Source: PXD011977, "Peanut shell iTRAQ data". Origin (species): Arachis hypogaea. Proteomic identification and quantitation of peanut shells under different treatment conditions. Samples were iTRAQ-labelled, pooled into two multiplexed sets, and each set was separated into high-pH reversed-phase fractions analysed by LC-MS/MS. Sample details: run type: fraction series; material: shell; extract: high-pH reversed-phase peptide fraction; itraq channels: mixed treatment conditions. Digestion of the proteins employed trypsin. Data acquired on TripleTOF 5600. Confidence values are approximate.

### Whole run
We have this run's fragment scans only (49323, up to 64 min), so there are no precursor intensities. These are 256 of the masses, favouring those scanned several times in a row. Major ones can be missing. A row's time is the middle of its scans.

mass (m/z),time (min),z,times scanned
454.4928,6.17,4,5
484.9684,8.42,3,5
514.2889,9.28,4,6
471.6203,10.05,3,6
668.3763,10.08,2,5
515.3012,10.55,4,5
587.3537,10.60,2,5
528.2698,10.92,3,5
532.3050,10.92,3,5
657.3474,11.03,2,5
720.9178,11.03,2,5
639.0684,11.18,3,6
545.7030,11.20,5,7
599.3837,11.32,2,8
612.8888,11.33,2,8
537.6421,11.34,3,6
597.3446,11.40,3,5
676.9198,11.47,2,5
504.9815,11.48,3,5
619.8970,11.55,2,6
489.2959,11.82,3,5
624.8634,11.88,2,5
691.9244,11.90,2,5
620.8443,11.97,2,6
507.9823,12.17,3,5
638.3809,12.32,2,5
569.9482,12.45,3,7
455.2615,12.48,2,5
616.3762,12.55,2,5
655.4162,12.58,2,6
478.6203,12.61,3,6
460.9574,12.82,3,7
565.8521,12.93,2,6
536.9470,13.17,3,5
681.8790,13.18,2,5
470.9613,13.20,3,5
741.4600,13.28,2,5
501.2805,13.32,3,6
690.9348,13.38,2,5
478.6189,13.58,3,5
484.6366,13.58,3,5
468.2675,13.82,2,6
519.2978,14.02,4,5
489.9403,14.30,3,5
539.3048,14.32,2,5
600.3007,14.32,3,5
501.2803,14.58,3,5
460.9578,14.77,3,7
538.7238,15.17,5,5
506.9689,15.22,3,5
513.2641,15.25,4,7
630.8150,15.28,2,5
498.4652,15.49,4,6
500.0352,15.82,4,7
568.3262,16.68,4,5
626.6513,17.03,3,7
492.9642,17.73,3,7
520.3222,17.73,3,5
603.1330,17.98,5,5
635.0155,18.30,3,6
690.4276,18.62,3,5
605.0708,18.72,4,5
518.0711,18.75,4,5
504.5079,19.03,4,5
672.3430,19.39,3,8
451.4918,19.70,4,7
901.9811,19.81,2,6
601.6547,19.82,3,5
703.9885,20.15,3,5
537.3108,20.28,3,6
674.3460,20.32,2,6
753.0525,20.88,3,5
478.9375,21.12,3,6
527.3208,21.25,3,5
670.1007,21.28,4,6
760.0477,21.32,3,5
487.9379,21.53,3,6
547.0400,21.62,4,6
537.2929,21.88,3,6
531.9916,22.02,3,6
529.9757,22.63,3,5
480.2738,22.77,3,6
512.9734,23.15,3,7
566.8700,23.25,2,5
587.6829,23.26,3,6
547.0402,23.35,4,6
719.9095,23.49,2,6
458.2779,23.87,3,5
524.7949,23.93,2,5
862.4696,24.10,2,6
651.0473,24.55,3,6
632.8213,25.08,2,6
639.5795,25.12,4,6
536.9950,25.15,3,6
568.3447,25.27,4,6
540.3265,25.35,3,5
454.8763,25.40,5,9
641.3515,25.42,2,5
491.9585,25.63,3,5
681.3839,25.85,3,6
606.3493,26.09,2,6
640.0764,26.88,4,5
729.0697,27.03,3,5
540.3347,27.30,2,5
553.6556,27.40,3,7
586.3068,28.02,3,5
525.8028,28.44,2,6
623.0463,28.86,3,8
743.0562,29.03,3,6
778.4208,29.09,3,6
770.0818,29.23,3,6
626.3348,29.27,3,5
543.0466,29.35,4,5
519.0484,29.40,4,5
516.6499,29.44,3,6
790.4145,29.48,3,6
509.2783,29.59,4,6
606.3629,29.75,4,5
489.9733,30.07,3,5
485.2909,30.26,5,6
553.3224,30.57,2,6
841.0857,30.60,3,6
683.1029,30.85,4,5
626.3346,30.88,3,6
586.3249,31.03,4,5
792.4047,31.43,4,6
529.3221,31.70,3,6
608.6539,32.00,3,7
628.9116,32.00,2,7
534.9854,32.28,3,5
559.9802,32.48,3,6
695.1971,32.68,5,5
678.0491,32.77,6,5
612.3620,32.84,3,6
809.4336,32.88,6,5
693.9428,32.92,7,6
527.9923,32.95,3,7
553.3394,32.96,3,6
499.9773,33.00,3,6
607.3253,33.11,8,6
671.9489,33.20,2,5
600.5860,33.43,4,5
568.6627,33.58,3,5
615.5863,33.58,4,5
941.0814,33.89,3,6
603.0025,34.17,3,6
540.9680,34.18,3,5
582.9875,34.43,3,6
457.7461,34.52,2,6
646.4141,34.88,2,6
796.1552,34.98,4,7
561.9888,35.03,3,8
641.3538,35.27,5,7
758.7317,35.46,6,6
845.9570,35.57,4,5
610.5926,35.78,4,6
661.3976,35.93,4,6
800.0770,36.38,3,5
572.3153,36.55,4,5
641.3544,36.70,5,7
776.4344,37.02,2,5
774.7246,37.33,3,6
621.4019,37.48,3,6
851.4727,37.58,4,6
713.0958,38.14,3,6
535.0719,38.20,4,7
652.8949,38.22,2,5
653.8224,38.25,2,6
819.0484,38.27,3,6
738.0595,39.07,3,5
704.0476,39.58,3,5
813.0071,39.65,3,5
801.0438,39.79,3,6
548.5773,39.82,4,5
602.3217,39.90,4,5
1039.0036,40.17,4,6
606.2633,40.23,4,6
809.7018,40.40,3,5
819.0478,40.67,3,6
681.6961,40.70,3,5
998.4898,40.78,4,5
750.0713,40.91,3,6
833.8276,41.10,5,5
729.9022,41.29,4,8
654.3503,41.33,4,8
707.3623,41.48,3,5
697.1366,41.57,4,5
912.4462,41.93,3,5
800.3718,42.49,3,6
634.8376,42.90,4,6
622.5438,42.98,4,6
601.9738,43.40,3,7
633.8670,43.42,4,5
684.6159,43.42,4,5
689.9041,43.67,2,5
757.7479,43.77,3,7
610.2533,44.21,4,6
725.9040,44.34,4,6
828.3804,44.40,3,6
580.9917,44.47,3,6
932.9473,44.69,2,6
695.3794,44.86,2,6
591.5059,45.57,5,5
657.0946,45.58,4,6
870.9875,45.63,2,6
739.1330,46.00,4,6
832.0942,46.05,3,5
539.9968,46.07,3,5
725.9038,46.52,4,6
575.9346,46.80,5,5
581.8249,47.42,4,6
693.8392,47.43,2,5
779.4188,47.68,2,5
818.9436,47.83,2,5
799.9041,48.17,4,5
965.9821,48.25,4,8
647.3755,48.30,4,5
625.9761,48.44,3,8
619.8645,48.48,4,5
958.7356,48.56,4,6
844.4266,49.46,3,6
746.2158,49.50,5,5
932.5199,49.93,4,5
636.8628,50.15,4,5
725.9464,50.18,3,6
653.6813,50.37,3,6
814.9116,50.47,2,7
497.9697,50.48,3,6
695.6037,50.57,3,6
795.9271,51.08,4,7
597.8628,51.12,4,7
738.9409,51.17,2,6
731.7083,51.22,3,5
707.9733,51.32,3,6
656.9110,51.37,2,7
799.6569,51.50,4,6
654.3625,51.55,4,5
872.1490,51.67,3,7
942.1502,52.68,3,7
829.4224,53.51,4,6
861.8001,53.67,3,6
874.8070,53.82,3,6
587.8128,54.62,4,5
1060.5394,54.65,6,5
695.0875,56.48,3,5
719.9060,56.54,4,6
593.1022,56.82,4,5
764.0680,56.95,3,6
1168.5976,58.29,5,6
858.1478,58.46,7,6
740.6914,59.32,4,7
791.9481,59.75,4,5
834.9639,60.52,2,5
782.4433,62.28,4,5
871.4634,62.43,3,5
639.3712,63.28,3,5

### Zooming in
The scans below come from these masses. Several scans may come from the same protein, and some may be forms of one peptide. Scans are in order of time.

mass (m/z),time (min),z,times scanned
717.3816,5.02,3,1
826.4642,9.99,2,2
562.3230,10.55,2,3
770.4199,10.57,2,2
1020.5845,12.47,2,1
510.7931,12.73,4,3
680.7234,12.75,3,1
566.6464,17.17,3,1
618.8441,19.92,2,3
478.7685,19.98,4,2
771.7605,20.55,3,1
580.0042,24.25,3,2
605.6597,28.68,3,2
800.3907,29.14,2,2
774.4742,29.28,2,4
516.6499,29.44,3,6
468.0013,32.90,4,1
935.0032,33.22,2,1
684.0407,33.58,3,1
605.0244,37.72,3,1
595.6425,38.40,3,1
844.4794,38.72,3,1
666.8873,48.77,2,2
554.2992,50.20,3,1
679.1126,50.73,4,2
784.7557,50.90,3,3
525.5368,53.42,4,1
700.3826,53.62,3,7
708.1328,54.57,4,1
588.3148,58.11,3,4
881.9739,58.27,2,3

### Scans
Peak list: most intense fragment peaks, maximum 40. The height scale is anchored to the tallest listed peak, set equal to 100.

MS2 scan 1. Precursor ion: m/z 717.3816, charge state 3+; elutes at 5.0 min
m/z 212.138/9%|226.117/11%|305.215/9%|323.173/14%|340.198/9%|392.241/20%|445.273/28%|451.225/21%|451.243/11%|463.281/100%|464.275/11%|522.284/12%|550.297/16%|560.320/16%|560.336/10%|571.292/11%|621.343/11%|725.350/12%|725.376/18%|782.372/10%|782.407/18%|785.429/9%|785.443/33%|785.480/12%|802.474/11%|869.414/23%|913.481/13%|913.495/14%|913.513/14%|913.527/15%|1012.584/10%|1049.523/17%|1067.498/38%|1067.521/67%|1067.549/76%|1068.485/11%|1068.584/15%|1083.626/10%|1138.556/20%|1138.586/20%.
Fragment annotation: y6 at 571.292 | y8 +PG at 725.376 | y10 +SG at 869.414 | y12 +PT at 1067.521 | y13 +A at 1138.556 | b1 +(+304.21)-S at 392.241 | b2 +A at 463.281 | b3 +P at 560.336 | b5 +PQ at 785.443 | b6 +Q at 913.513 | b7 +V at 1012.584 | b8 +A at 1083.626 | y12-H2O at 1049.523 | b2-H2O at 445.273 | int(PQ) at 226.117 | int(PPQ) at 323.173 | int(PPQQV) at 550.297
ID: (+304.21)-SAPPQQVAPTSGPGPQGGGR
How sure: high, 99%
Other possibilities: n/a
From: Protein argonaute (Ahy_B05g075715, A0A444Z1W0)

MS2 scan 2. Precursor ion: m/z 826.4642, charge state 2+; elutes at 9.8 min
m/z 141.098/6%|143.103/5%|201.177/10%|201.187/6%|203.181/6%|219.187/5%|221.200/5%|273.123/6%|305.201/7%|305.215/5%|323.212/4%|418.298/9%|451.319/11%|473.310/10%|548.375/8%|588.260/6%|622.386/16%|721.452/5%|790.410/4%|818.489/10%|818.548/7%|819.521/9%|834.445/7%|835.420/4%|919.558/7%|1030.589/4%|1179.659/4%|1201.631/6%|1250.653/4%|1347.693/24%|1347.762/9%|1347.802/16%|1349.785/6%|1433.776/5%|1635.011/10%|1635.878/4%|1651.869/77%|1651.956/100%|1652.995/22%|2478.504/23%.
Fragment annotation: y1 +K(+304.21) at 451.319 | y3 +GN at 622.386 | y4 +V at 721.452 | y5 +P at 818.489 | y6 +T at 919.558 | y8 +ME at 1179.659 | y9 +A at 1250.653 | b2 +(+304.21)-PA at 473.310 | b5 +MET at 834.445 | b9 at 1201.631 | y7-H2O at 1030.589 | intact tag at 305.215
ID: (+304.21)-PAMETPVGNK(+304.21)
How sure: high, 99%
Other possibilities: n/a
From: Peptidase C14 caspase domain-containing protein (Ahy_B01g056446, A0A445AYU9)

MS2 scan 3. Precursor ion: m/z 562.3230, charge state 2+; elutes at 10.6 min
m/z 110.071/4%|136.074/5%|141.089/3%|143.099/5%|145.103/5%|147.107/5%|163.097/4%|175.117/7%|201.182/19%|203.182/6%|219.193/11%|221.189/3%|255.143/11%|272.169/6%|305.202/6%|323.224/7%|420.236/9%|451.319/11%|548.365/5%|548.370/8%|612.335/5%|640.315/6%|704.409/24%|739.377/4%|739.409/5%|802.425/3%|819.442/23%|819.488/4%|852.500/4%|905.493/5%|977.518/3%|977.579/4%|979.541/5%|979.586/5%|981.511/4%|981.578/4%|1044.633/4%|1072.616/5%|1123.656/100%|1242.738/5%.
Fragment annotation: y1 +R at 175.117 | y2 +P at 272.169 | y6 at 704.409 | b1 +(+304.21)-N(+0.98) at 420.236 | b3 +GY at 640.315 | b4 +V at 739.377 | y2-NH3 at 255.143 | Imm-Y at 136.074
ID: (+304.21)-N(+0.98)GYVLPR
How sure: high, 98%
Other possibilities: n/a
From: 60S ribosomal protein L4/L1 (A0A075BIU4)

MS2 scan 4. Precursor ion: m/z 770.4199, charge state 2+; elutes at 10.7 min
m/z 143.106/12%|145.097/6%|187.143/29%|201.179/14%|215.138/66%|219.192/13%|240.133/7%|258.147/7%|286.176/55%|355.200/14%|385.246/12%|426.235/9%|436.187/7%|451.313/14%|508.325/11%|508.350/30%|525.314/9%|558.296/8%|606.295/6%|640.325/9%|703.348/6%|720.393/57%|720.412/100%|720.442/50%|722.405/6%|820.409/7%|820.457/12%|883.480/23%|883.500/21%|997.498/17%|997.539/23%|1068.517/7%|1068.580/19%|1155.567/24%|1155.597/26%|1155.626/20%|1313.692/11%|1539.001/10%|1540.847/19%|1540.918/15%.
Fragment annotation: y1 +K(+304.21) at 451.313 | y2 +G at 508.350 | y4 +PD at 720.412 | y5 +Y at 883.480 | y6 +N at 997.539 | y7 +A at 1068.580 | y8 +S at 1155.597 | b2 +TL at 215.138 | b3 +A at 286.176 | b4 +V at 385.246 | b8 at 820.409 | b7-NH3 at 640.325 | a2 at 187.143 | int(AVS-H2O) at 240.133 | int(AVS) at 258.147
ID: TLAVSANYPDGK(+304.21)
How sure: high, 99%
Other possibilities: n/a
From: Legume lectin domain-containing protein (Ahy_A09g041451, A0A445BCT0)

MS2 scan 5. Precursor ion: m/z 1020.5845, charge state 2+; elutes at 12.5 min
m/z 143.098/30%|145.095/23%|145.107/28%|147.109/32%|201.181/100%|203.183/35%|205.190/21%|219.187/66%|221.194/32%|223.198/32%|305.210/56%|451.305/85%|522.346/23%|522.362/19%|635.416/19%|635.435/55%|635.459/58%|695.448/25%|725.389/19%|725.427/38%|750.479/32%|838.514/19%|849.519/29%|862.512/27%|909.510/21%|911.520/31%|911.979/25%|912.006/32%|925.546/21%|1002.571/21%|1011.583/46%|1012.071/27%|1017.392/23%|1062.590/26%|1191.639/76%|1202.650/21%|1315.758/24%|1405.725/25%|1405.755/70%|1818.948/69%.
Fragment annotation: y2 +AK(+304.21) at 522.362 | y3 +L at 635.435 | y4 +D at 750.479 | y5 +V at 849.519 | y8 +SHE at 1202.650 | y9 +L at 1315.758 | b3 +K(+304.21)YE at 725.427 | b4 +L at 838.514 | b5 +S at 925.546 | b6 +H at 1062.590 | b7 +E at 1191.639 | b9 +VD at 1405.725 | precursor-H2O++ at 1011.583 | precursor-NH3++ at 1012.071
ID: K(+304.21)YELSHEVDLAK(+304.21)
How sure: medium, 75%
Other possibilities: (+304.21)-KYELSHEVDLAK(+304.21) - very low, 10%
From: Legume lectin domain-containing protein (Ahy_A09g041451, A0A445BCT0)

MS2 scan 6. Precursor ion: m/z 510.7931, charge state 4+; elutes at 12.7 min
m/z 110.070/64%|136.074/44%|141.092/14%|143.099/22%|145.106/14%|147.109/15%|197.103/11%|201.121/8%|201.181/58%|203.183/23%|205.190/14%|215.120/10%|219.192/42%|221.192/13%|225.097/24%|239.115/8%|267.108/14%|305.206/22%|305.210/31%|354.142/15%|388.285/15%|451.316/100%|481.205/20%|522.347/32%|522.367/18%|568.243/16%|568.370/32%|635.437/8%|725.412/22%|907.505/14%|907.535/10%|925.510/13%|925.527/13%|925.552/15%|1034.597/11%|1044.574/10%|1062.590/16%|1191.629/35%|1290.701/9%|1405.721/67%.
Fragment annotation: y1 +K(+304.21) at 451.316 | y3 +LA at 635.437 | b3 +K(+304.21)YE at 725.412 | b5 +LS at 925.527 | b6 +H at 1062.590 | b7 +E at 1191.629 | b8 +V at 1290.701 | b9 +D at 1405.721 | b6-H2O at 1044.574 | a2 at 568.370 | a6 at 1034.597 | int(SH-CO) at 197.103 | int(LS) at 201.121 | int(SH) at 225.097 | int(HE-CO) at 239.115 | int(HE) at 267.108 | int(SHE) at 354.142 | int(HEVD) at 481.205 | Imm-H at 110.070 | Imm-Y at 136.074 | intact tag at 305.210
ID: K(+304.21)YELSHEVDLAK(+304.21)
How sure: medium, 65%
Other possibilities: (+304.21)-KYELSHEVDLAK(+304.21) - very low, 25%
From: Legume lectin domain-containing protein (Ahy_A09g041451, A0A445BCT0)

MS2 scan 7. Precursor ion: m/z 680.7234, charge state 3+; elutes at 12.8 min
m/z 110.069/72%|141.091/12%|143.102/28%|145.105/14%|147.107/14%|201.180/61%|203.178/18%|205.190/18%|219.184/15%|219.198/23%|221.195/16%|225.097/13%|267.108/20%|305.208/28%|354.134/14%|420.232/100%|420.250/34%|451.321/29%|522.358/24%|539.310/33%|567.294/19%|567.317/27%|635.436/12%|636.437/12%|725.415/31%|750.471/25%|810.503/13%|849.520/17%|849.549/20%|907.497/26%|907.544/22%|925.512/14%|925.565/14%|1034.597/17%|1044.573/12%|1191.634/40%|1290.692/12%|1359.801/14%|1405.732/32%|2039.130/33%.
Fragment annotation: y1 +K(+304.21) at 451.321 | y2 +A at 522.358 | y3 +L at 635.436 | y4 +D at 750.471 | y5 +V at 849.549 | b3 +K(+304.21)YE at 725.415 | b7 at 1191.634 | b8 +V at 1290.692 | b9 +D at 1405.732 | b6-H2O at 1044.573 | Imm-H at 110.069
ID: K(+304.21)YELSHEVDLAK(+304.21)
How sure: fairly high, 90%
Other possibilities: (+304.21)-KYELSHEVDLAK(+304.21) - very low, 5%
From: Legume lectin domain-containing protein (Ahy_A09g041451, A0A445BCT0)

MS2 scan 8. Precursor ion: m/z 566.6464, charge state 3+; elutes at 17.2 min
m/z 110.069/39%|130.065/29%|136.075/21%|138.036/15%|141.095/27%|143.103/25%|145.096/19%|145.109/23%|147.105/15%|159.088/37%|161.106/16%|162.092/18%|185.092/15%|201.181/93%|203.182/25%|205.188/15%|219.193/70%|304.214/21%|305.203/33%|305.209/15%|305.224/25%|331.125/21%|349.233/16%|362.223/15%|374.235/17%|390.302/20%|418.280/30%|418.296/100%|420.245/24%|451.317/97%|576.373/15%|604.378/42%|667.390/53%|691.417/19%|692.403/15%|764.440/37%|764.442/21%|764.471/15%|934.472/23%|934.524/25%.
Fragment annotation: y1 +K(+304.21) at 451.317 | y3 +SE at 667.390 | y4 +P at 764.442 | b1 +(+304.21)-L at 418.296 | b2 +W at 604.378 | a1 at 390.302 | a2 at 576.373 | int(SQD) at 331.125 | intact tag at 305.209
ID: (+304.21)-LWSQDPSEK(+304.21)
How sure: fairly high, 90%
Other possibilities: n/a
From: Phospholipase A-2-activating protein (Ahy_B03g068150, A0A445A8S8)

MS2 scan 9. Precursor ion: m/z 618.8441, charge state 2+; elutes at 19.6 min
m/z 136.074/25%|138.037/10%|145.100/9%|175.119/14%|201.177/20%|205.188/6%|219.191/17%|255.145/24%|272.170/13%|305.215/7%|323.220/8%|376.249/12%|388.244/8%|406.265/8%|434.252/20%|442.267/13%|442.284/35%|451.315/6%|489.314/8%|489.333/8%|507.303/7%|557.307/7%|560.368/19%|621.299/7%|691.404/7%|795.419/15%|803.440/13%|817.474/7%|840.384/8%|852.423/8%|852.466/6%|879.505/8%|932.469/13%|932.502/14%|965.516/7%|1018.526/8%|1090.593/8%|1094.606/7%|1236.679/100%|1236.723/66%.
Fragment annotation: y1 +R at 175.119 | y2 +P at 272.170 | y4 +GI at 442.284 | y5 +D at 557.307 | y7 +FV at 803.440 | b1 +(+304.21)-E at 434.252 | b4 +FVD at 795.419 | b6 +GI at 965.516 | y2-NH3 at 255.145 | a1 at 406.265 | precursor at 1236.679
ID: (+304.21)-EFVDGIPR
How sure: high, 99%
Other possibilities: n/a
From: Peptidase C14 caspase domain-containing protein (Ahy_B01g056446, A0A445AYU9)

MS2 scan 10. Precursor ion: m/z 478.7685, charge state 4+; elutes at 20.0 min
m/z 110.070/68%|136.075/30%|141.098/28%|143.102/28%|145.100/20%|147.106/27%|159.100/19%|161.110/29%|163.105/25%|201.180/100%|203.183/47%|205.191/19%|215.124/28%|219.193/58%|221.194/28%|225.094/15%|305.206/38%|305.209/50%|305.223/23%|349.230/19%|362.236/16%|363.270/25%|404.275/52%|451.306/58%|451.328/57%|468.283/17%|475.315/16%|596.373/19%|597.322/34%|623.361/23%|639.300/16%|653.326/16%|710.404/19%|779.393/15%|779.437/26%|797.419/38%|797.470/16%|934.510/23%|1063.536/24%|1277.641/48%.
Compared with scan 7, this peptide measures about 128.10 Da lighter. Shared peaks include that scan's y1. Shifted by that mass: that scan's b3 to 597.322 (b2 here), b7 to 1063.536 (b6 here), b9 to 1277.641 (b8 here).
Fragment annotation: y1 +K(+304.21) at 451.328 | b1 +(+304.21)-Y at 468.283 | b2 +E at 597.322 | b3 +L at 710.404 | b4 +S at 797.419 | b5 +H at 934.510 | b6 +E at 1063.536 | b8 +VD at 1277.641 | b4-H2O at 779.437 | Imm-H at 110.070 | Imm-Y at 136.075
ID: (+304.21)-YELSHEVDLAK(+304.21)
How sure: high, 99%
Other possibilities: n/a
From: Legume lectin domain-containing protein (Ahy_A09g041451, A0A445BCT0)

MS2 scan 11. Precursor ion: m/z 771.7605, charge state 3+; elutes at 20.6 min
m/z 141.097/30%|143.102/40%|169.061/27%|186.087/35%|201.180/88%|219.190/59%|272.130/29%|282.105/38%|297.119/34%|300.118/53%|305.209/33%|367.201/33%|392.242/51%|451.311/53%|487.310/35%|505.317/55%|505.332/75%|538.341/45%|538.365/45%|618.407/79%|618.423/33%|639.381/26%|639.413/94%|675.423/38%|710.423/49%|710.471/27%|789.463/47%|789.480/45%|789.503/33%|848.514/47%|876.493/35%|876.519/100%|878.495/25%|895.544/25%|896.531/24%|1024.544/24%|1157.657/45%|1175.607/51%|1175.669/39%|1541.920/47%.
Fragment annotation: y1 +K(+304.21) at 451.311 | y2 +S at 538.341 | y3 +T at 639.381 | y4 +A at 710.423 | y7 +EGQ at 1024.544 | b1 +(+304.21)-S at 392.242 | b2 +L at 505.332 | b3 +L at 618.407 | b4 +G at 675.423 | b5 +N at 789.480 | b6 +S at 876.519 | b9 +PDS at 1175.607 | y6-NH3 at 878.495 | b2-H2O at 487.310 | intact tag at 305.209
ID: (+304.21)-SLLGNSPDSIEGQATSK(+304.21) as its M+1 isotope
How sure: high, 99%
Other possibilities: n/a
From: Cleft lip and palate transmembrane protein (Ahy_A08g041048, A0A445C1G4)

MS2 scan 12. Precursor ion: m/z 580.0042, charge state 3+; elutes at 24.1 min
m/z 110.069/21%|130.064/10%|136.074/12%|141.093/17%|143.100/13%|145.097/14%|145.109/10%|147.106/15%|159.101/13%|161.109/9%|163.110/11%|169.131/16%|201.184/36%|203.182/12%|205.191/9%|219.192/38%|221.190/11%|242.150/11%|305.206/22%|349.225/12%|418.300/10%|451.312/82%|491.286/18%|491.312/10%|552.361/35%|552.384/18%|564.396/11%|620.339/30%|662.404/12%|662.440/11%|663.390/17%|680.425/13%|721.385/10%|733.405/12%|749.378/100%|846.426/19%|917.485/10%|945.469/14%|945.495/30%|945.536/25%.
Fragment annotation: y1 +K(+304.21) at 451.312 | y2 +T at 552.361 | y3 +Q at 680.425 | b1 +(+304.21)-W at 491.286 | b2 +E at 620.339 | b3 +E at 749.378 | b4 +P at 846.426 | b5 +V at 945.495 | y3-H2O at 662.404 | y3-NH3 at 663.390 | a3 at 721.385 | int(LQ) at 242.150
ID: (+304.21)-WEEPVLQTK(+304.21)
How sure: high, 99%
Other possibilities: n/a
From: Phosphoglycerate mutase family protein (Ahy_A02g009502, A0A445EH75)

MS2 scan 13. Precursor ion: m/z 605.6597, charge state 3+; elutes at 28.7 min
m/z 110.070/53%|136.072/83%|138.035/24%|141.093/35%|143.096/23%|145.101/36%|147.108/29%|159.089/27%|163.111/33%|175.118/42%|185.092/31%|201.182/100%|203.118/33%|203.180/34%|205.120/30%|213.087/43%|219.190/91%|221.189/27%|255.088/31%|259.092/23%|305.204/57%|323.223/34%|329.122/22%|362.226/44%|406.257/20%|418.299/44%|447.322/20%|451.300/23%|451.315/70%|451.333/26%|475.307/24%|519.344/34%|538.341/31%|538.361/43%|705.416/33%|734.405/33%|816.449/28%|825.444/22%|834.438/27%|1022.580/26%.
Fragment annotation: nothing assigned
ID: none found

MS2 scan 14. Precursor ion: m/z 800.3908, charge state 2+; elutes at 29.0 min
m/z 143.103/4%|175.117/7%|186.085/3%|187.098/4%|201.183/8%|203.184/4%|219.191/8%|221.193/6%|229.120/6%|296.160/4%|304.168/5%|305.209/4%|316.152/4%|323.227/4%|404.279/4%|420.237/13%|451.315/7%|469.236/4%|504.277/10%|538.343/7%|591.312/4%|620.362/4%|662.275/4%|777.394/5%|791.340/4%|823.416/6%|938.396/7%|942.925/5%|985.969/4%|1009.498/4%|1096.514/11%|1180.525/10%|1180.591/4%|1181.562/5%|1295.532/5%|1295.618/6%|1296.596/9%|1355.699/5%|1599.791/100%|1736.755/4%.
Fragment annotation: y1 +R at 175.117 | y4 +ISE at 504.277 | y10 at 1180.525 | b1 +(+304.21)-D at 420.237 | b3 +GN at 591.312 | b4 +W at 777.394 | b7 +GFD at 1096.514 | b9 +IS at 1296.596 | int(DIS) at 316.152 | intact tag at 305.209
ID: (+304.21)-DGNWGFDISER
How sure: high, 99%
Other possibilities: n/a
From: Phosphoglycerate mutase family protein (Ahy_A02g009502, A0A445EH75)

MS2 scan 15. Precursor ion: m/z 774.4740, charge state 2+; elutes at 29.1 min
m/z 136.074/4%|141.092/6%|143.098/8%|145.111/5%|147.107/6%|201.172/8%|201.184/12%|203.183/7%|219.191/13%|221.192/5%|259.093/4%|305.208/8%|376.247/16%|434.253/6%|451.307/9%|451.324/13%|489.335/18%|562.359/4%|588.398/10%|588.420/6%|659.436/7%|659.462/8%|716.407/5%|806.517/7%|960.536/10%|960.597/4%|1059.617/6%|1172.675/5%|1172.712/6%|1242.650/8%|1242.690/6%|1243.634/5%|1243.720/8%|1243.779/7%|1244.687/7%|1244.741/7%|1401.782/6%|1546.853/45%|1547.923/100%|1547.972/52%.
Fragment annotation: y1 +K(+304.21) at 451.324 | y5 at 960.536 | y6 +V at 1059.617 | y7 +L at 1172.712 | b1 +(+304.21)-A at 376.247 | b2 +L at 489.335 | b3 +V at 588.398 | b4 +A at 659.436 | b5 +F at 806.517 | y2-NH3 at 562.359 | Imm-Y at 136.074
ID: (+304.21)-ALVAFYQK(+304.21)
How sure: high, 99%
Other possibilities: n/a
From: 40S ribosomal protein S16 (Ahy_B10g103225, A0A444X3E3)

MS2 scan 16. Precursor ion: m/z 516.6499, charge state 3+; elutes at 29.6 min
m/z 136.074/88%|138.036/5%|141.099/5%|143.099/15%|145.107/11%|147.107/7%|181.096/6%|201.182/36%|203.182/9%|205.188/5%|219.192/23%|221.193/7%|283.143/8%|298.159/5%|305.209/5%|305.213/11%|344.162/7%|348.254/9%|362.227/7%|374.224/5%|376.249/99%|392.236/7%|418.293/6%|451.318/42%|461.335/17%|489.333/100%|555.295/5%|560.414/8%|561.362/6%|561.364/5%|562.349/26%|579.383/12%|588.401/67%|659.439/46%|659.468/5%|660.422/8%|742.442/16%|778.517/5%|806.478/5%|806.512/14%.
Same neutral mass as scan 15, in a different charge state. Shared peaks include that scan's b1, b2, b3, b4, b5 and y1.
Fragment annotation: y1 +K(+304.21) at 451.318 | y2 +Q at 579.383 | y3 +Y at 742.442 | b1 +(+304.21)-A at 376.249 | b2 +L at 489.333 | b3 +V at 588.401 | b4 +A at 659.439 | b5 +F at 806.512 | y2-H2O at 561.364 | y2-NH3 at 562.349 | a1 at 348.254 | a2 at 461.335 | a3 at 560.414 | a5 at 778.517 | Imm-Y at 136.074 | intact tag at 305.213
ID: (+304.21)-ALVAFYQK(+304.21)
How sure: high, 99%
Other possibilities: n/a
From: 40S ribosomal protein S16 (Ahy_B10g103225, A0A444X3E3)

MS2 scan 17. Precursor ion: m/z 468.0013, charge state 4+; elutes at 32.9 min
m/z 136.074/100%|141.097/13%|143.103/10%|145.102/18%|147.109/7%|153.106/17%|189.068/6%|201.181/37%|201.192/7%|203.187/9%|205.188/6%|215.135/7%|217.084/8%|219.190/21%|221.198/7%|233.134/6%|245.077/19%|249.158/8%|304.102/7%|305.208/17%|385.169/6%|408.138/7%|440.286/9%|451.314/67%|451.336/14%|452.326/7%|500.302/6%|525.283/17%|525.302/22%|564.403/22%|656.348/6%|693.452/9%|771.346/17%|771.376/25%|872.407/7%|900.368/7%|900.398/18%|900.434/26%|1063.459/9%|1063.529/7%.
Fragment annotation: y1 +K(+304.21) at 451.314 | y2 +I at 564.403 | y3 +E at 693.452 | b2 +(+304.21)-YG at 525.302 | b3 +M at 656.348 | b4 +D at 771.376 | b5 +E at 900.398 | b6 +Y at 1063.459 | a1 at 440.286 | int(DE-CO) at 217.084 | int(DE) at 245.077 | Imm-Y at 136.074
ID: (+304.21)-YGMDEYLEIK(+304.21)
How sure: high, 99%
Other possibilities: n/a
From: Succinate-semialdehyde dehydrogenase (Ahy_A07g035935, A0A445CEU3)

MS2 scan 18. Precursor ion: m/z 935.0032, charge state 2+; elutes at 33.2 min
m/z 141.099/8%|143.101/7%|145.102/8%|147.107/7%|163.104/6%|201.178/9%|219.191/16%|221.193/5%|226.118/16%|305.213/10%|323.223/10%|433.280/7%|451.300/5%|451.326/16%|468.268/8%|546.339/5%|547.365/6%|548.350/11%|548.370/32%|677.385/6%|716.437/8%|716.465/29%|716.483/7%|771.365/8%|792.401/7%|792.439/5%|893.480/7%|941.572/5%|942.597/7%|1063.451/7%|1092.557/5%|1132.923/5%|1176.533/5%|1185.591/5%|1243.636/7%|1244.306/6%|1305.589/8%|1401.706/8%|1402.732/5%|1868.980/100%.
Same neutral mass as scan 17, in a different charge state and at about the same time. Shared peaks include that scan's b4, b6 and y1.
Fragment annotation: y1 +K(+304.21) at 451.326 | y9 at 1401.706 | b1 +(+304.21)-Y at 468.268 | b4 +GMD at 771.365 | b6 +EY at 1063.451 | b7 +L at 1176.533 | b8 +E at 1305.589 | y2-NH3 at 547.365 | precursor at 1868.980
ID: (+304.21)-YGMDEYLEIK(+304.21)
How sure: high, 99%
Other possibilities: n/a
From: Succinate-semialdehyde dehydrogenase (Ahy_A07g035935, A0A445CEU3)

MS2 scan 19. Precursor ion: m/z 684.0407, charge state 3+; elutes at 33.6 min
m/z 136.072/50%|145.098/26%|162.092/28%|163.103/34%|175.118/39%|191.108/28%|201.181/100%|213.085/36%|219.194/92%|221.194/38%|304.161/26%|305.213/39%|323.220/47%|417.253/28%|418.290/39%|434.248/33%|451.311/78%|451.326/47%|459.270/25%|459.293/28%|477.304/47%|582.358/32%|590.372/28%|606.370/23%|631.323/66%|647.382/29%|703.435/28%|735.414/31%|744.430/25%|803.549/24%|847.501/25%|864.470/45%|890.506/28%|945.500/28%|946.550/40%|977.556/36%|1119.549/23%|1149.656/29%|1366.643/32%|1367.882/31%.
Fragment annotation: y1 +R at 175.118 | y2 +E at 304.161 | y3 +L at 417.253 | y6 +LVN(+0.98) at 744.430 | y9 +GGS at 945.500 | b3 +(+304.21)-TSL at 606.370 | b4 +E at 735.414 | b5 +E at 864.470 | b6 +L at 977.556 | intact tag at 305.213
ID: (+304.21)-TSLEELQGGSLVN(+0.98)LER
How sure: fairly high, 95%
Other possibilities: n/a
From: Riboflavin synthase (Ahy_A03g015634, A0A445E0T7)

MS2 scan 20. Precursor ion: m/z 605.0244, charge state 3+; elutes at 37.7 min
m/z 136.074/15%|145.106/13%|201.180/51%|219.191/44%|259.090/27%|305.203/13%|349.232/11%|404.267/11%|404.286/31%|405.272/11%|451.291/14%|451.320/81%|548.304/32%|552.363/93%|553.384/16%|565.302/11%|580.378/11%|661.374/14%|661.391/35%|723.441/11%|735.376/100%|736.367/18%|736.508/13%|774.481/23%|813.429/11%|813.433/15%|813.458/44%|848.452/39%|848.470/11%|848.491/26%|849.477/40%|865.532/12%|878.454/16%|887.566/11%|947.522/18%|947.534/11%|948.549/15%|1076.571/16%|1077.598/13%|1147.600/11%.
Fragment annotation: y1 +K(+304.21) at 451.320 | y2 +T at 552.363 | y5 +EAI at 865.532 | y9++ at 661.374 | b1 +(+304.21)-V at 404.286 | b4 +SED at 735.376 | b5 +L at 848.470 | b6 +V at 947.534 | b7 +E at 1076.571 | b8 +A at 1147.600 | y5-NH3 at 848.491 | b5 isotope at 849.477
ID: (+304.21)-VSEDLVEAITK(+304.21) as its M+1 isotope
How sure: fairly high, 90%
Other possibilities: n/a
From: Cupin type-1 domain-containing protein (Ahy_B05g079403, A0A444Z9S0)

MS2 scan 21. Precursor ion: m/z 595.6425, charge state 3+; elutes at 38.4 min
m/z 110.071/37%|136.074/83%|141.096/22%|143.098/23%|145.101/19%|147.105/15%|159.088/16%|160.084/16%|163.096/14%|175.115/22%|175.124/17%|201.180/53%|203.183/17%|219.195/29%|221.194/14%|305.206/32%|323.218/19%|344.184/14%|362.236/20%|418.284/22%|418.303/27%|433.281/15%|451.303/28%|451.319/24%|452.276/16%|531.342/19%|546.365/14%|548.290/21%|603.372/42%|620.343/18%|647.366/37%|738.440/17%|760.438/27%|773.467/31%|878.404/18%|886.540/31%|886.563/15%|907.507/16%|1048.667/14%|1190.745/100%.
Fragment annotation: y5 at 647.366 | y6 +I at 760.438 | y7 +F at 907.507 | b2 +(+304.21)-QD at 548.290 | b5 +DSQ at 878.404
ID: (+304.21)-QDDSQFIVMLER
How sure: fairly high, 90%
Other possibilities: n/a
From: Uncharacterized protein (Ahy_B10g104691, A0A444X690)

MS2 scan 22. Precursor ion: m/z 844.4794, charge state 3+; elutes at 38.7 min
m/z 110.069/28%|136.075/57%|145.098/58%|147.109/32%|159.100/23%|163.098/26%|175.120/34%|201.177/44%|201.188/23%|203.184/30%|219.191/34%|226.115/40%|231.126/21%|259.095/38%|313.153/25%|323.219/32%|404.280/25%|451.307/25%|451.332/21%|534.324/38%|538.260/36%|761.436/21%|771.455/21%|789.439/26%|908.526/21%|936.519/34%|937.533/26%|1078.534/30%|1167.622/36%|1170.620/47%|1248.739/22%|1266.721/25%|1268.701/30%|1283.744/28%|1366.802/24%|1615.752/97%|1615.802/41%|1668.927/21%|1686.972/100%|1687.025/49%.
Fragment annotation: y8 at 1248.739 | b2 +(+304.21)-TQ at 534.324 | b6 at 936.519 | b8 +YA at 1170.620 | a6 at 908.526 | Imm-Y at 136.075
ID: (+304.21)-TQPGTFYALPQSPQLFK(+304.21)
How sure: fairly high, 90%
Other possibilities: n/a
From: Aminoacyl-transfer RNA synthetases class-II family profile domain-containing protein (Ahy_B05g076257, A0A444Z2V8)

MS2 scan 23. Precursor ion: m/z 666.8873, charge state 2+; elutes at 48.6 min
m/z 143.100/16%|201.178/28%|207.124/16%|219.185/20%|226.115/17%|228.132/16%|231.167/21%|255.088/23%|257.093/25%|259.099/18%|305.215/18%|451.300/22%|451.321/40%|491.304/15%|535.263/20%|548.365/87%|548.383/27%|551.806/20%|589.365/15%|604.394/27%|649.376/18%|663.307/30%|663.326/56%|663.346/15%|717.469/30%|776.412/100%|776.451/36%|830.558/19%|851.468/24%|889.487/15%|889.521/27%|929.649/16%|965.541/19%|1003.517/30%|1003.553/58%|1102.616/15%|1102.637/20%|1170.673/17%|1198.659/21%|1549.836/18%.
Fragment annotation: y2 +LV at 231.167 | b2 +(+304.21)-DD at 535.263 | b3 +Q at 663.326 | b4 +I at 776.412 | b5 +L at 889.487 | b6 +N at 1003.553 | b7 +V at 1102.616 | b8-NH3 at 1198.659 | intact tag at 305.215
ID: (+304.21)-DDQILNVLV
How sure: high, 99%
Other possibilities: n/a
From: Legume lectin domain-containing protein (Ahy_A09g041451, A0A445BCT0)

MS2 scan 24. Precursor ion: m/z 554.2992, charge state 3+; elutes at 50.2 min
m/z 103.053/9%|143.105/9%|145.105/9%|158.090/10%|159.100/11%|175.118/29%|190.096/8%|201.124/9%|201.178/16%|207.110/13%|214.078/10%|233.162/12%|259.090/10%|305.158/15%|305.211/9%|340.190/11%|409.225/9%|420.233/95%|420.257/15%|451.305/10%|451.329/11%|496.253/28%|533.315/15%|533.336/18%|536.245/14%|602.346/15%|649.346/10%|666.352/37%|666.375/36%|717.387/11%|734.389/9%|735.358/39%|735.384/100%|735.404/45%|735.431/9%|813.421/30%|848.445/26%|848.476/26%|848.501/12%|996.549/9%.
Fragment annotation: y1 +R at 175.118 | y3 +SF at 409.225 | y4 +S at 496.253 | y6 +LG at 666.352 | y7 +F at 813.421 | b1 +(+304.21)-D at 420.233 | b2 +L at 533.315 | b4 +SD at 735.384 | b5 +L at 848.476 | y1-NH3 at 158.090 | y2-NH3 at 305.158 | y5-NH3 at 536.245 | b3-H2O at 602.346 | int(LS) at 201.124 | intact tag at 305.211
ID: (+304.21)-DLSDLFLGSSFR
How sure: high, 99%
Other possibilities: n/a
From: Aminoacyl-transfer RNA synthetases class-II family profile domain-containing protein (Ahy_B05g076257, A0A444Z2V8)

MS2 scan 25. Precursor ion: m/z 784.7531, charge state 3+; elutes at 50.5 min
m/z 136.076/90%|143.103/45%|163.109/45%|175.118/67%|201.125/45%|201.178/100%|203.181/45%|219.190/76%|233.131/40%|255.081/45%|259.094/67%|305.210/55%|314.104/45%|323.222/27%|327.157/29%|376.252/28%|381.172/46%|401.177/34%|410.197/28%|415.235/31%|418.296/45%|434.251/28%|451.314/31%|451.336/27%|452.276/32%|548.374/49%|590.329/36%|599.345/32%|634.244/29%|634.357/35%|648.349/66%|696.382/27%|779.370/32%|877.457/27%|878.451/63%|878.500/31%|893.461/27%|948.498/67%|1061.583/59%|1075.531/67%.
Fragment annotation: nothing assigned
ID: no reliable match

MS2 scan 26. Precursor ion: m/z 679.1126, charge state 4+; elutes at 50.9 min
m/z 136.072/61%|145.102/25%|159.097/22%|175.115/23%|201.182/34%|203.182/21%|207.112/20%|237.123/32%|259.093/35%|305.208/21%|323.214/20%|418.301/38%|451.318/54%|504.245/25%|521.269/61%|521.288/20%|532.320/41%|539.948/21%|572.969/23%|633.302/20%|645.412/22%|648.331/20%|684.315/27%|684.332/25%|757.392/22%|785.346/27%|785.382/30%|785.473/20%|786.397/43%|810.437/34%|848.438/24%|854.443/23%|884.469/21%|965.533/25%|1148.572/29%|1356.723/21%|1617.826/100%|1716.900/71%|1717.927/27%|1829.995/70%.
Fragment annotation: y5 at 521.269 | y6 +Y at 684.332 | y7 +T at 785.382 | b6 at 1148.572 | b10 at 1617.826 | b10+++ at 539.948 | b11 +V at 1716.900 | b11+++ at 572.969 | b12 +L at 1829.995 | y5-NH3 at 504.245
ID: (+304.21)-WDRRDDQILN(+0.98)VLVTYTASSR
How sure: low, 50%
Other possibilities: (+304.21)-WDRRDDQILNVLVTYTASSR as its M+1 isotope - very low, 15%
From: Legume lectin domain-containing protein (Ahy_A09g041451, A0A445BCT0), if the peptide is right

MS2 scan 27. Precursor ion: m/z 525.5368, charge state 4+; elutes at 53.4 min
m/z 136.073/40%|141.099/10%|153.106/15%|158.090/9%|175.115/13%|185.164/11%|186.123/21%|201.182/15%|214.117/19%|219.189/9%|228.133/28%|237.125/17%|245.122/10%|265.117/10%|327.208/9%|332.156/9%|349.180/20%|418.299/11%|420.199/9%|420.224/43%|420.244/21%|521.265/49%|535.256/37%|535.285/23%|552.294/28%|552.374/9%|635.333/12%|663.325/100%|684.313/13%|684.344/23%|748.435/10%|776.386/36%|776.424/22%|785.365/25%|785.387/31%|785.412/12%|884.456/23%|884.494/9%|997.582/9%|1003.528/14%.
Against scan 23, this peptide measures about 766.36 Da heavier. Recurring here: that scan's b2, b3 and b4.
Fragment annotation: y3 +SSR at 349.180 | y4 +A at 420.224 | y5 +T at 521.265 | y6 +Y at 684.344 | y7 +T at 785.387 | y8 +V at 884.456 | b1 +(+304.21)-D at 420.244 | b2 +D at 535.256 | b3 +Q at 663.325 | b4 +I at 776.424 | b6 +LN at 1003.528 | y1-NH3 at 158.090 | y2-NH3 at 245.122 | y3-NH3 at 332.156 | a3 at 635.333 | int(LNV) at 327.208 | Imm-Y at 136.073
ID: (+304.21)-DDQILNVLVTYTASSR
How sure: high, 99%
Other possibilities: n/a
From: Legume lectin domain-containing protein (Ahy_A09g041451, A0A445BCT0)

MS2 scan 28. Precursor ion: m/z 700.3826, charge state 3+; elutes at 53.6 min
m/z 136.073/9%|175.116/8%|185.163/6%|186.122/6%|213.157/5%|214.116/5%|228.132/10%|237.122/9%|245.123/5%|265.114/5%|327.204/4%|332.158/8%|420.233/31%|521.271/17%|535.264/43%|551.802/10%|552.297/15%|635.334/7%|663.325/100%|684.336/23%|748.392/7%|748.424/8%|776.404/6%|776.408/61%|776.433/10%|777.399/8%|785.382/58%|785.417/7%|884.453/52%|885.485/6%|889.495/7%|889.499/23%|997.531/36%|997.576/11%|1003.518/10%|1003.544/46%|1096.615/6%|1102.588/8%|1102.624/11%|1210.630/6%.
Same neutral mass as scan 27, in a different charge state and at about the same time. Recurring here: that scan's b2, b3, b4, b6, y5, y6, y7 and y8.
Fragment annotation: y1 +R at 175.116 | y5 at 521.271 | y6 +Y at 684.336 | y7 +T at 785.382 | y8 +V at 884.453 | y9 +L at 997.531 | y10 +V at 1096.615 | y11 +N at 1210.630 | b1 +(+304.21)-D at 420.233 | b2 +D at 535.264 | b3 +Q at 663.325 | b4 +I at 776.408 | b5 +L at 889.495 | b6 +N at 1003.544 | b7 +V at 1102.588 | y2-NH3 at 245.123 | y3-NH3 at 332.158 | a3 at 635.334 | int(NV-CO) at 186.122 | int(NV) at 214.116 | int(LN) at 228.132 | int(LNV) at 327.204 | Imm-Y at 136.073
ID: (+304.21)-DDQILNVLVTYTASSR
How sure: high, 99%
Other possibilities: n/a
From: Legume lectin domain-containing protein (Ahy_A09g041451, A0A445BCT0)

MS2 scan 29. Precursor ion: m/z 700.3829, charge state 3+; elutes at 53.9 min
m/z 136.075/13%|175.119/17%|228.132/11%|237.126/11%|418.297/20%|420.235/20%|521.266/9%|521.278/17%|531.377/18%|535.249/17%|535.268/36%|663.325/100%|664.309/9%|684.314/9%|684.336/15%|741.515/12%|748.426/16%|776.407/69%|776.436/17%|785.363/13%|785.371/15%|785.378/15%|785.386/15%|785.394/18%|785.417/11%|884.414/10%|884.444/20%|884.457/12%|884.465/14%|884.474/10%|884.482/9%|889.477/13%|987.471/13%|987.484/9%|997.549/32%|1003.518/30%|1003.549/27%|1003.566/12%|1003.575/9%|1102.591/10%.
The same precursor as scan 28 and at about the same time. Recurring here: that scan's b6, b7, y1, y5, y6, y7, y8 and y9.
Fragment annotation: y1 +R at 175.119 | y5 at 521.266 | y6 +Y at 684.336 | y7 +T at 785.378 | y8 +V at 884.444 | y9 +L at 997.549 | b1 +(+304.21)-D at 420.235 | b2 +D at 535.268 | b3 +Q at 663.325 | b4 +I at 776.407 | b5 +L at 889.477 | b6 +N at 1003.549 | b7 +V at 1102.591 | int(LN) at 228.132 | Imm-Y at 136.075
ID: (+304.21)-DDQILNVLVTYTASSR
How sure: high, 99%
Other possibilities: n/a
From: Legume lectin domain-containing protein (Ahy_A09g041451, A0A445BCT0)

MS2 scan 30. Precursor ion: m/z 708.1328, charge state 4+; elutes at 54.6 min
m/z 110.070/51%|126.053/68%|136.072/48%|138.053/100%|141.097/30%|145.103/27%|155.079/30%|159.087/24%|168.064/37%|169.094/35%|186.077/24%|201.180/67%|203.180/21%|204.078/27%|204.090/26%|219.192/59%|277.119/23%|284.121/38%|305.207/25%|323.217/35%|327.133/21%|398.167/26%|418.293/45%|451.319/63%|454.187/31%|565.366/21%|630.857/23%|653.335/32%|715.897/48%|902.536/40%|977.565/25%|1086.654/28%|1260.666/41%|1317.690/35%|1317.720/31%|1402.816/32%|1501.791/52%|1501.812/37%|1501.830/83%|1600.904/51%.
Fragment annotation: y1 +K(+304.21) at 451.319 | b1 +(+304.21)-L at 418.293 | b5 at 902.536 | b7 +LA at 1086.654 | Imm-H at 110.070
ID: (+304.21)-LLSHFLAYGEVEEGPLGFDK(+304.21)
How sure: low, 60%
Other possibilities: n/a
From: RRM domain-containing protein (Ahy_B03g063115, A0A444ZWB2), if the peptide is right

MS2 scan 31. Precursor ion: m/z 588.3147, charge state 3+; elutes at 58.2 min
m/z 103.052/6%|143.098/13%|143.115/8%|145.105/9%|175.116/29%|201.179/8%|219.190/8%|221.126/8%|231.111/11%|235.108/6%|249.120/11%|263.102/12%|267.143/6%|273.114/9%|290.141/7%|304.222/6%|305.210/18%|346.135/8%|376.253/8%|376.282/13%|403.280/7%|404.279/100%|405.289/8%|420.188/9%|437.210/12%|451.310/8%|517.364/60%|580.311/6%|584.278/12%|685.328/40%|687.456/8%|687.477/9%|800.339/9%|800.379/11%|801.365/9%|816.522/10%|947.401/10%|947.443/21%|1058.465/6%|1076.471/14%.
Fragment annotation: y1 +R at 175.116 | y2 +D at 290.141 | y3 +F at 437.210 | y4 +F at 584.278 | y5 +T at 685.328 | y7 +FD at 947.443 | y8 +E at 1076.471 | b1 +(+304.21)-V at 404.279 | b2 +I at 517.364 | b4 +AV at 687.477 | b5 +E at 816.522 | y2-NH3 at 273.114 | y3-NH3 at 420.188 | y8-H2O at 1058.465 | a1 at 376.282 | int(TF-CO) at 221.126 | int(TF-H2O) at 231.111 | int(FD-CO) at 235.108 | int(TF) at 249.120 | int(FD) at 263.102 | intact tag at 305.210
ID: (+304.21)-VIAVEFDTFFDR
How sure: high, 99%
Other possibilities: n/a
From: Legume lectin domain-containing protein (Ahy_A09g041451, A0A445BCT0)

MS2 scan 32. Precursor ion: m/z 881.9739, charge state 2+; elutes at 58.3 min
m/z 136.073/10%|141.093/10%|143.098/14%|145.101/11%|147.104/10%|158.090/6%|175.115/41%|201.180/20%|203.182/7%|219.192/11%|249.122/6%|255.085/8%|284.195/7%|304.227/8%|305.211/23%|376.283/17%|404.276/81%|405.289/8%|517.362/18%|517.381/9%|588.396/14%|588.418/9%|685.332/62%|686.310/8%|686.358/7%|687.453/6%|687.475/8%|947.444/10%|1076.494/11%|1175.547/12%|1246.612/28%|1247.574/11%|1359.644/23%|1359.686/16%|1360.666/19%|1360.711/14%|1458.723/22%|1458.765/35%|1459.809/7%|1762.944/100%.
The same neutral mass as scan 31, at another charge and at about the same time. Shared peaks include that scan's b1, b2, b4, y5 and y7.
Fragment annotation: y5 at 685.332 | y7 +FD at 947.444 | y9 +VE at 1175.547 | y11 +IA at 1359.644 | b1 +(+304.21)-V at 404.276 | b2 +I at 517.362 | b3 +A at 588.396 | b4 +V at 687.475 | y1-NH3 at 158.090 | a1 at 376.283 | int(IAV) at 284.195 | intact tag at 305.211
ID: (+304.21)-VIAVEFDTFFDR
How sure: high, 99%
Other possibilities: n/a
From: Legume lectin domain-containing protein (Ahy_A09g041451, A0A445BCT0)

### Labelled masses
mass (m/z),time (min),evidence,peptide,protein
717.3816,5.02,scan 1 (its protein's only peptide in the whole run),(+304.21)-SAPPQQVAPTSGPGPQGGGR,Protein argonaute (A0A444Z1W0) (rests on one peptide)
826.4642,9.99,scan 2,(+304.21)-PAMETPVGNK(+304.21),Peptidase C14 caspase domain-containing protein (A0A445AYU9)
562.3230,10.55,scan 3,(+304.21)-N(+0.98)GYVLPR,60S ribosomal protein L4/L1 (A0A075BIU4)
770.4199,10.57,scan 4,TLAVSANYPDGK(+304.21),Legume lectin domain-containing protein (A0A445BCT0)
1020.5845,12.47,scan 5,K(+304.21)YELSHEVDLAK(+304.21) (site uncertain),Legume lectin domain-containing protein (A0A445BCT0)
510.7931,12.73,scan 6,K(+304.21)YELSHEVDLAK(+304.21) (site uncertain),Legume lectin domain-containing protein (A0A445BCT0)
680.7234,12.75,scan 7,K(+304.21)YELSHEVDLAK(+304.21) (site uncertain),Legume lectin domain-containing protein (A0A445BCT0)
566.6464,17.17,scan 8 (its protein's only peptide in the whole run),(+304.21)-LWSQDPSEK(+304.21),Phospholipase A-2-activating protein (A0A445A8S8) (rests on one peptide)
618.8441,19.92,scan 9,(+304.21)-EFVDGIPR,Peptidase C14 caspase domain-containing protein (A0A445AYU9)
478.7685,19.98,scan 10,(+304.21)-YELSHEVDLAK(+304.21),Legume lectin domain-containing protein (A0A445BCT0)
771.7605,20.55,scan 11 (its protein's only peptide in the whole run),(+304.21)-SLLGNSPDSIEGQATSK(+304.21) as its M+1 isotope,Cleft lip and palate transmembrane protein (A0A445C1G4) (rests on one peptide)
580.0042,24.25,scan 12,(+304.21)-WEEPVLQTK(+304.21),Phosphoglycerate mutase family protein (A0A445EH75)
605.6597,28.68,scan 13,no label,-
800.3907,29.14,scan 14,(+304.21)-DGNWGFDISER,Phosphoglycerate mutase family protein (A0A445EH75)
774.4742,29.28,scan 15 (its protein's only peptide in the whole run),(+304.21)-ALVAFYQK(+304.21),40S ribosomal protein S16 (A0A444X3E3) (rests on one peptide)
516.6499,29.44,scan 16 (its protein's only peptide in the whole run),(+304.21)-ALVAFYQK(+304.21),40S ribosomal protein S16 (A0A444X3E3) (rests on one peptide)
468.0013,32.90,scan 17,(+304.21)-YGMDEYLEIK(+304.21),Succinate-semialdehyde dehydrogenase (A0A445CEU3)
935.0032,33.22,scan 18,(+304.21)-YGMDEYLEIK(+304.21),Succinate-semialdehyde dehydrogenase (A0A445CEU3)
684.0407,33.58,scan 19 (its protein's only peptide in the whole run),(+304.21)-TSLEELQGGSLVN(+0.98)LER,Riboflavin synthase (A0A445E0T7) (rests on one peptide)
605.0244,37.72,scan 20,(+304.21)-VSEDLVEAITK(+304.21) as its M+1 isotope,Cupin type-1 domain-containing protein (A0A444Z9S0)
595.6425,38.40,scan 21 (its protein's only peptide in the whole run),(+304.21)-QDDSQFIVMLER,Uncharacterized protein (A0A444X690) (rests on one peptide)
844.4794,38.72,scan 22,(+304.21)-TQPGTFYALPQSPQLFK(+304.21),Aminoacyl-transfer RNA synthetases class-II family profile domain-containing protein (A0A444Z2V8)
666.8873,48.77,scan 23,(+304.21)-DDQILNVLV,Legume lectin domain-containing protein (A0A445BCT0)
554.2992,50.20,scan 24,(+304.21)-DLSDLFLGSSFR,Aminoacyl-transfer RNA synthetases class-II family profile domain-containing protein (A0A444Z2V8)
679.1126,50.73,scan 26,(+304.21)-WDRRDDQILN(+0.98)VLVTYTASSR (uncertain),"Legume lectin domain-containing protein (A0A445BCT0), if the peptide is right"
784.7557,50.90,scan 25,no label,-
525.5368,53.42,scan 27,(+304.21)-DDQILNVLVTYTASSR,Legume lectin domain-containing protein (A0A445BCT0)
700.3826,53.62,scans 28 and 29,(+304.21)-DDQILNVLVTYTASSR,Legume lectin domain-containing protein (A0A445BCT0)
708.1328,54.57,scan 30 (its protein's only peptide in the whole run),(+304.21)-LLSHFLAYGEVEEGPLGFDK(+304.21) (uncertain),"RRM domain-containing protein (A0A444ZWB2), if the peptide is right (rests on one peptide)"
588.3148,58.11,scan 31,(+304.21)-VIAVEFDTFFDR,Legume lectin domain-containing protein (A0A445BCT0)
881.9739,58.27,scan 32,(+304.21)-VIAVEFDTFFDR,Legume lectin domain-containing protein (A0A445BCT0)

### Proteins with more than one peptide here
- Scans 2 and 9: 2 peptides of Peptidase C14 caspase domain-containing protein (Ahy_B01g056446, A0A445AYU9). These scans cover residues 121-128 and 316-325 of its 421 residues.
- Scans 4, 5, 6, 7, 10, 23, 27, 28, 29, 31 and 32: 6 peptides of Legume lectin domain-containing protein (Ahy_A09g041451, A0A445BCT0). These scans cover residues 146-157 and 188-227 of its 278 residues. Scan 26 may belong here too.
- Scans 12 and 14: 2 peptides of Phosphoglycerate mutase family protein (Ahy_A02g009502, A0A445EH75). These scans cover residues 131-141 and 164-172 of its 256 residues.
- Scans 22 and 24: 2 peptides of Aminoacyl-transfer RNA synthetases class-II family profile domain-containing protein (Ahy_B05g076257, A0A444Z2V8). These scans cover residues 276-292 and 352-363 of its 642 residues.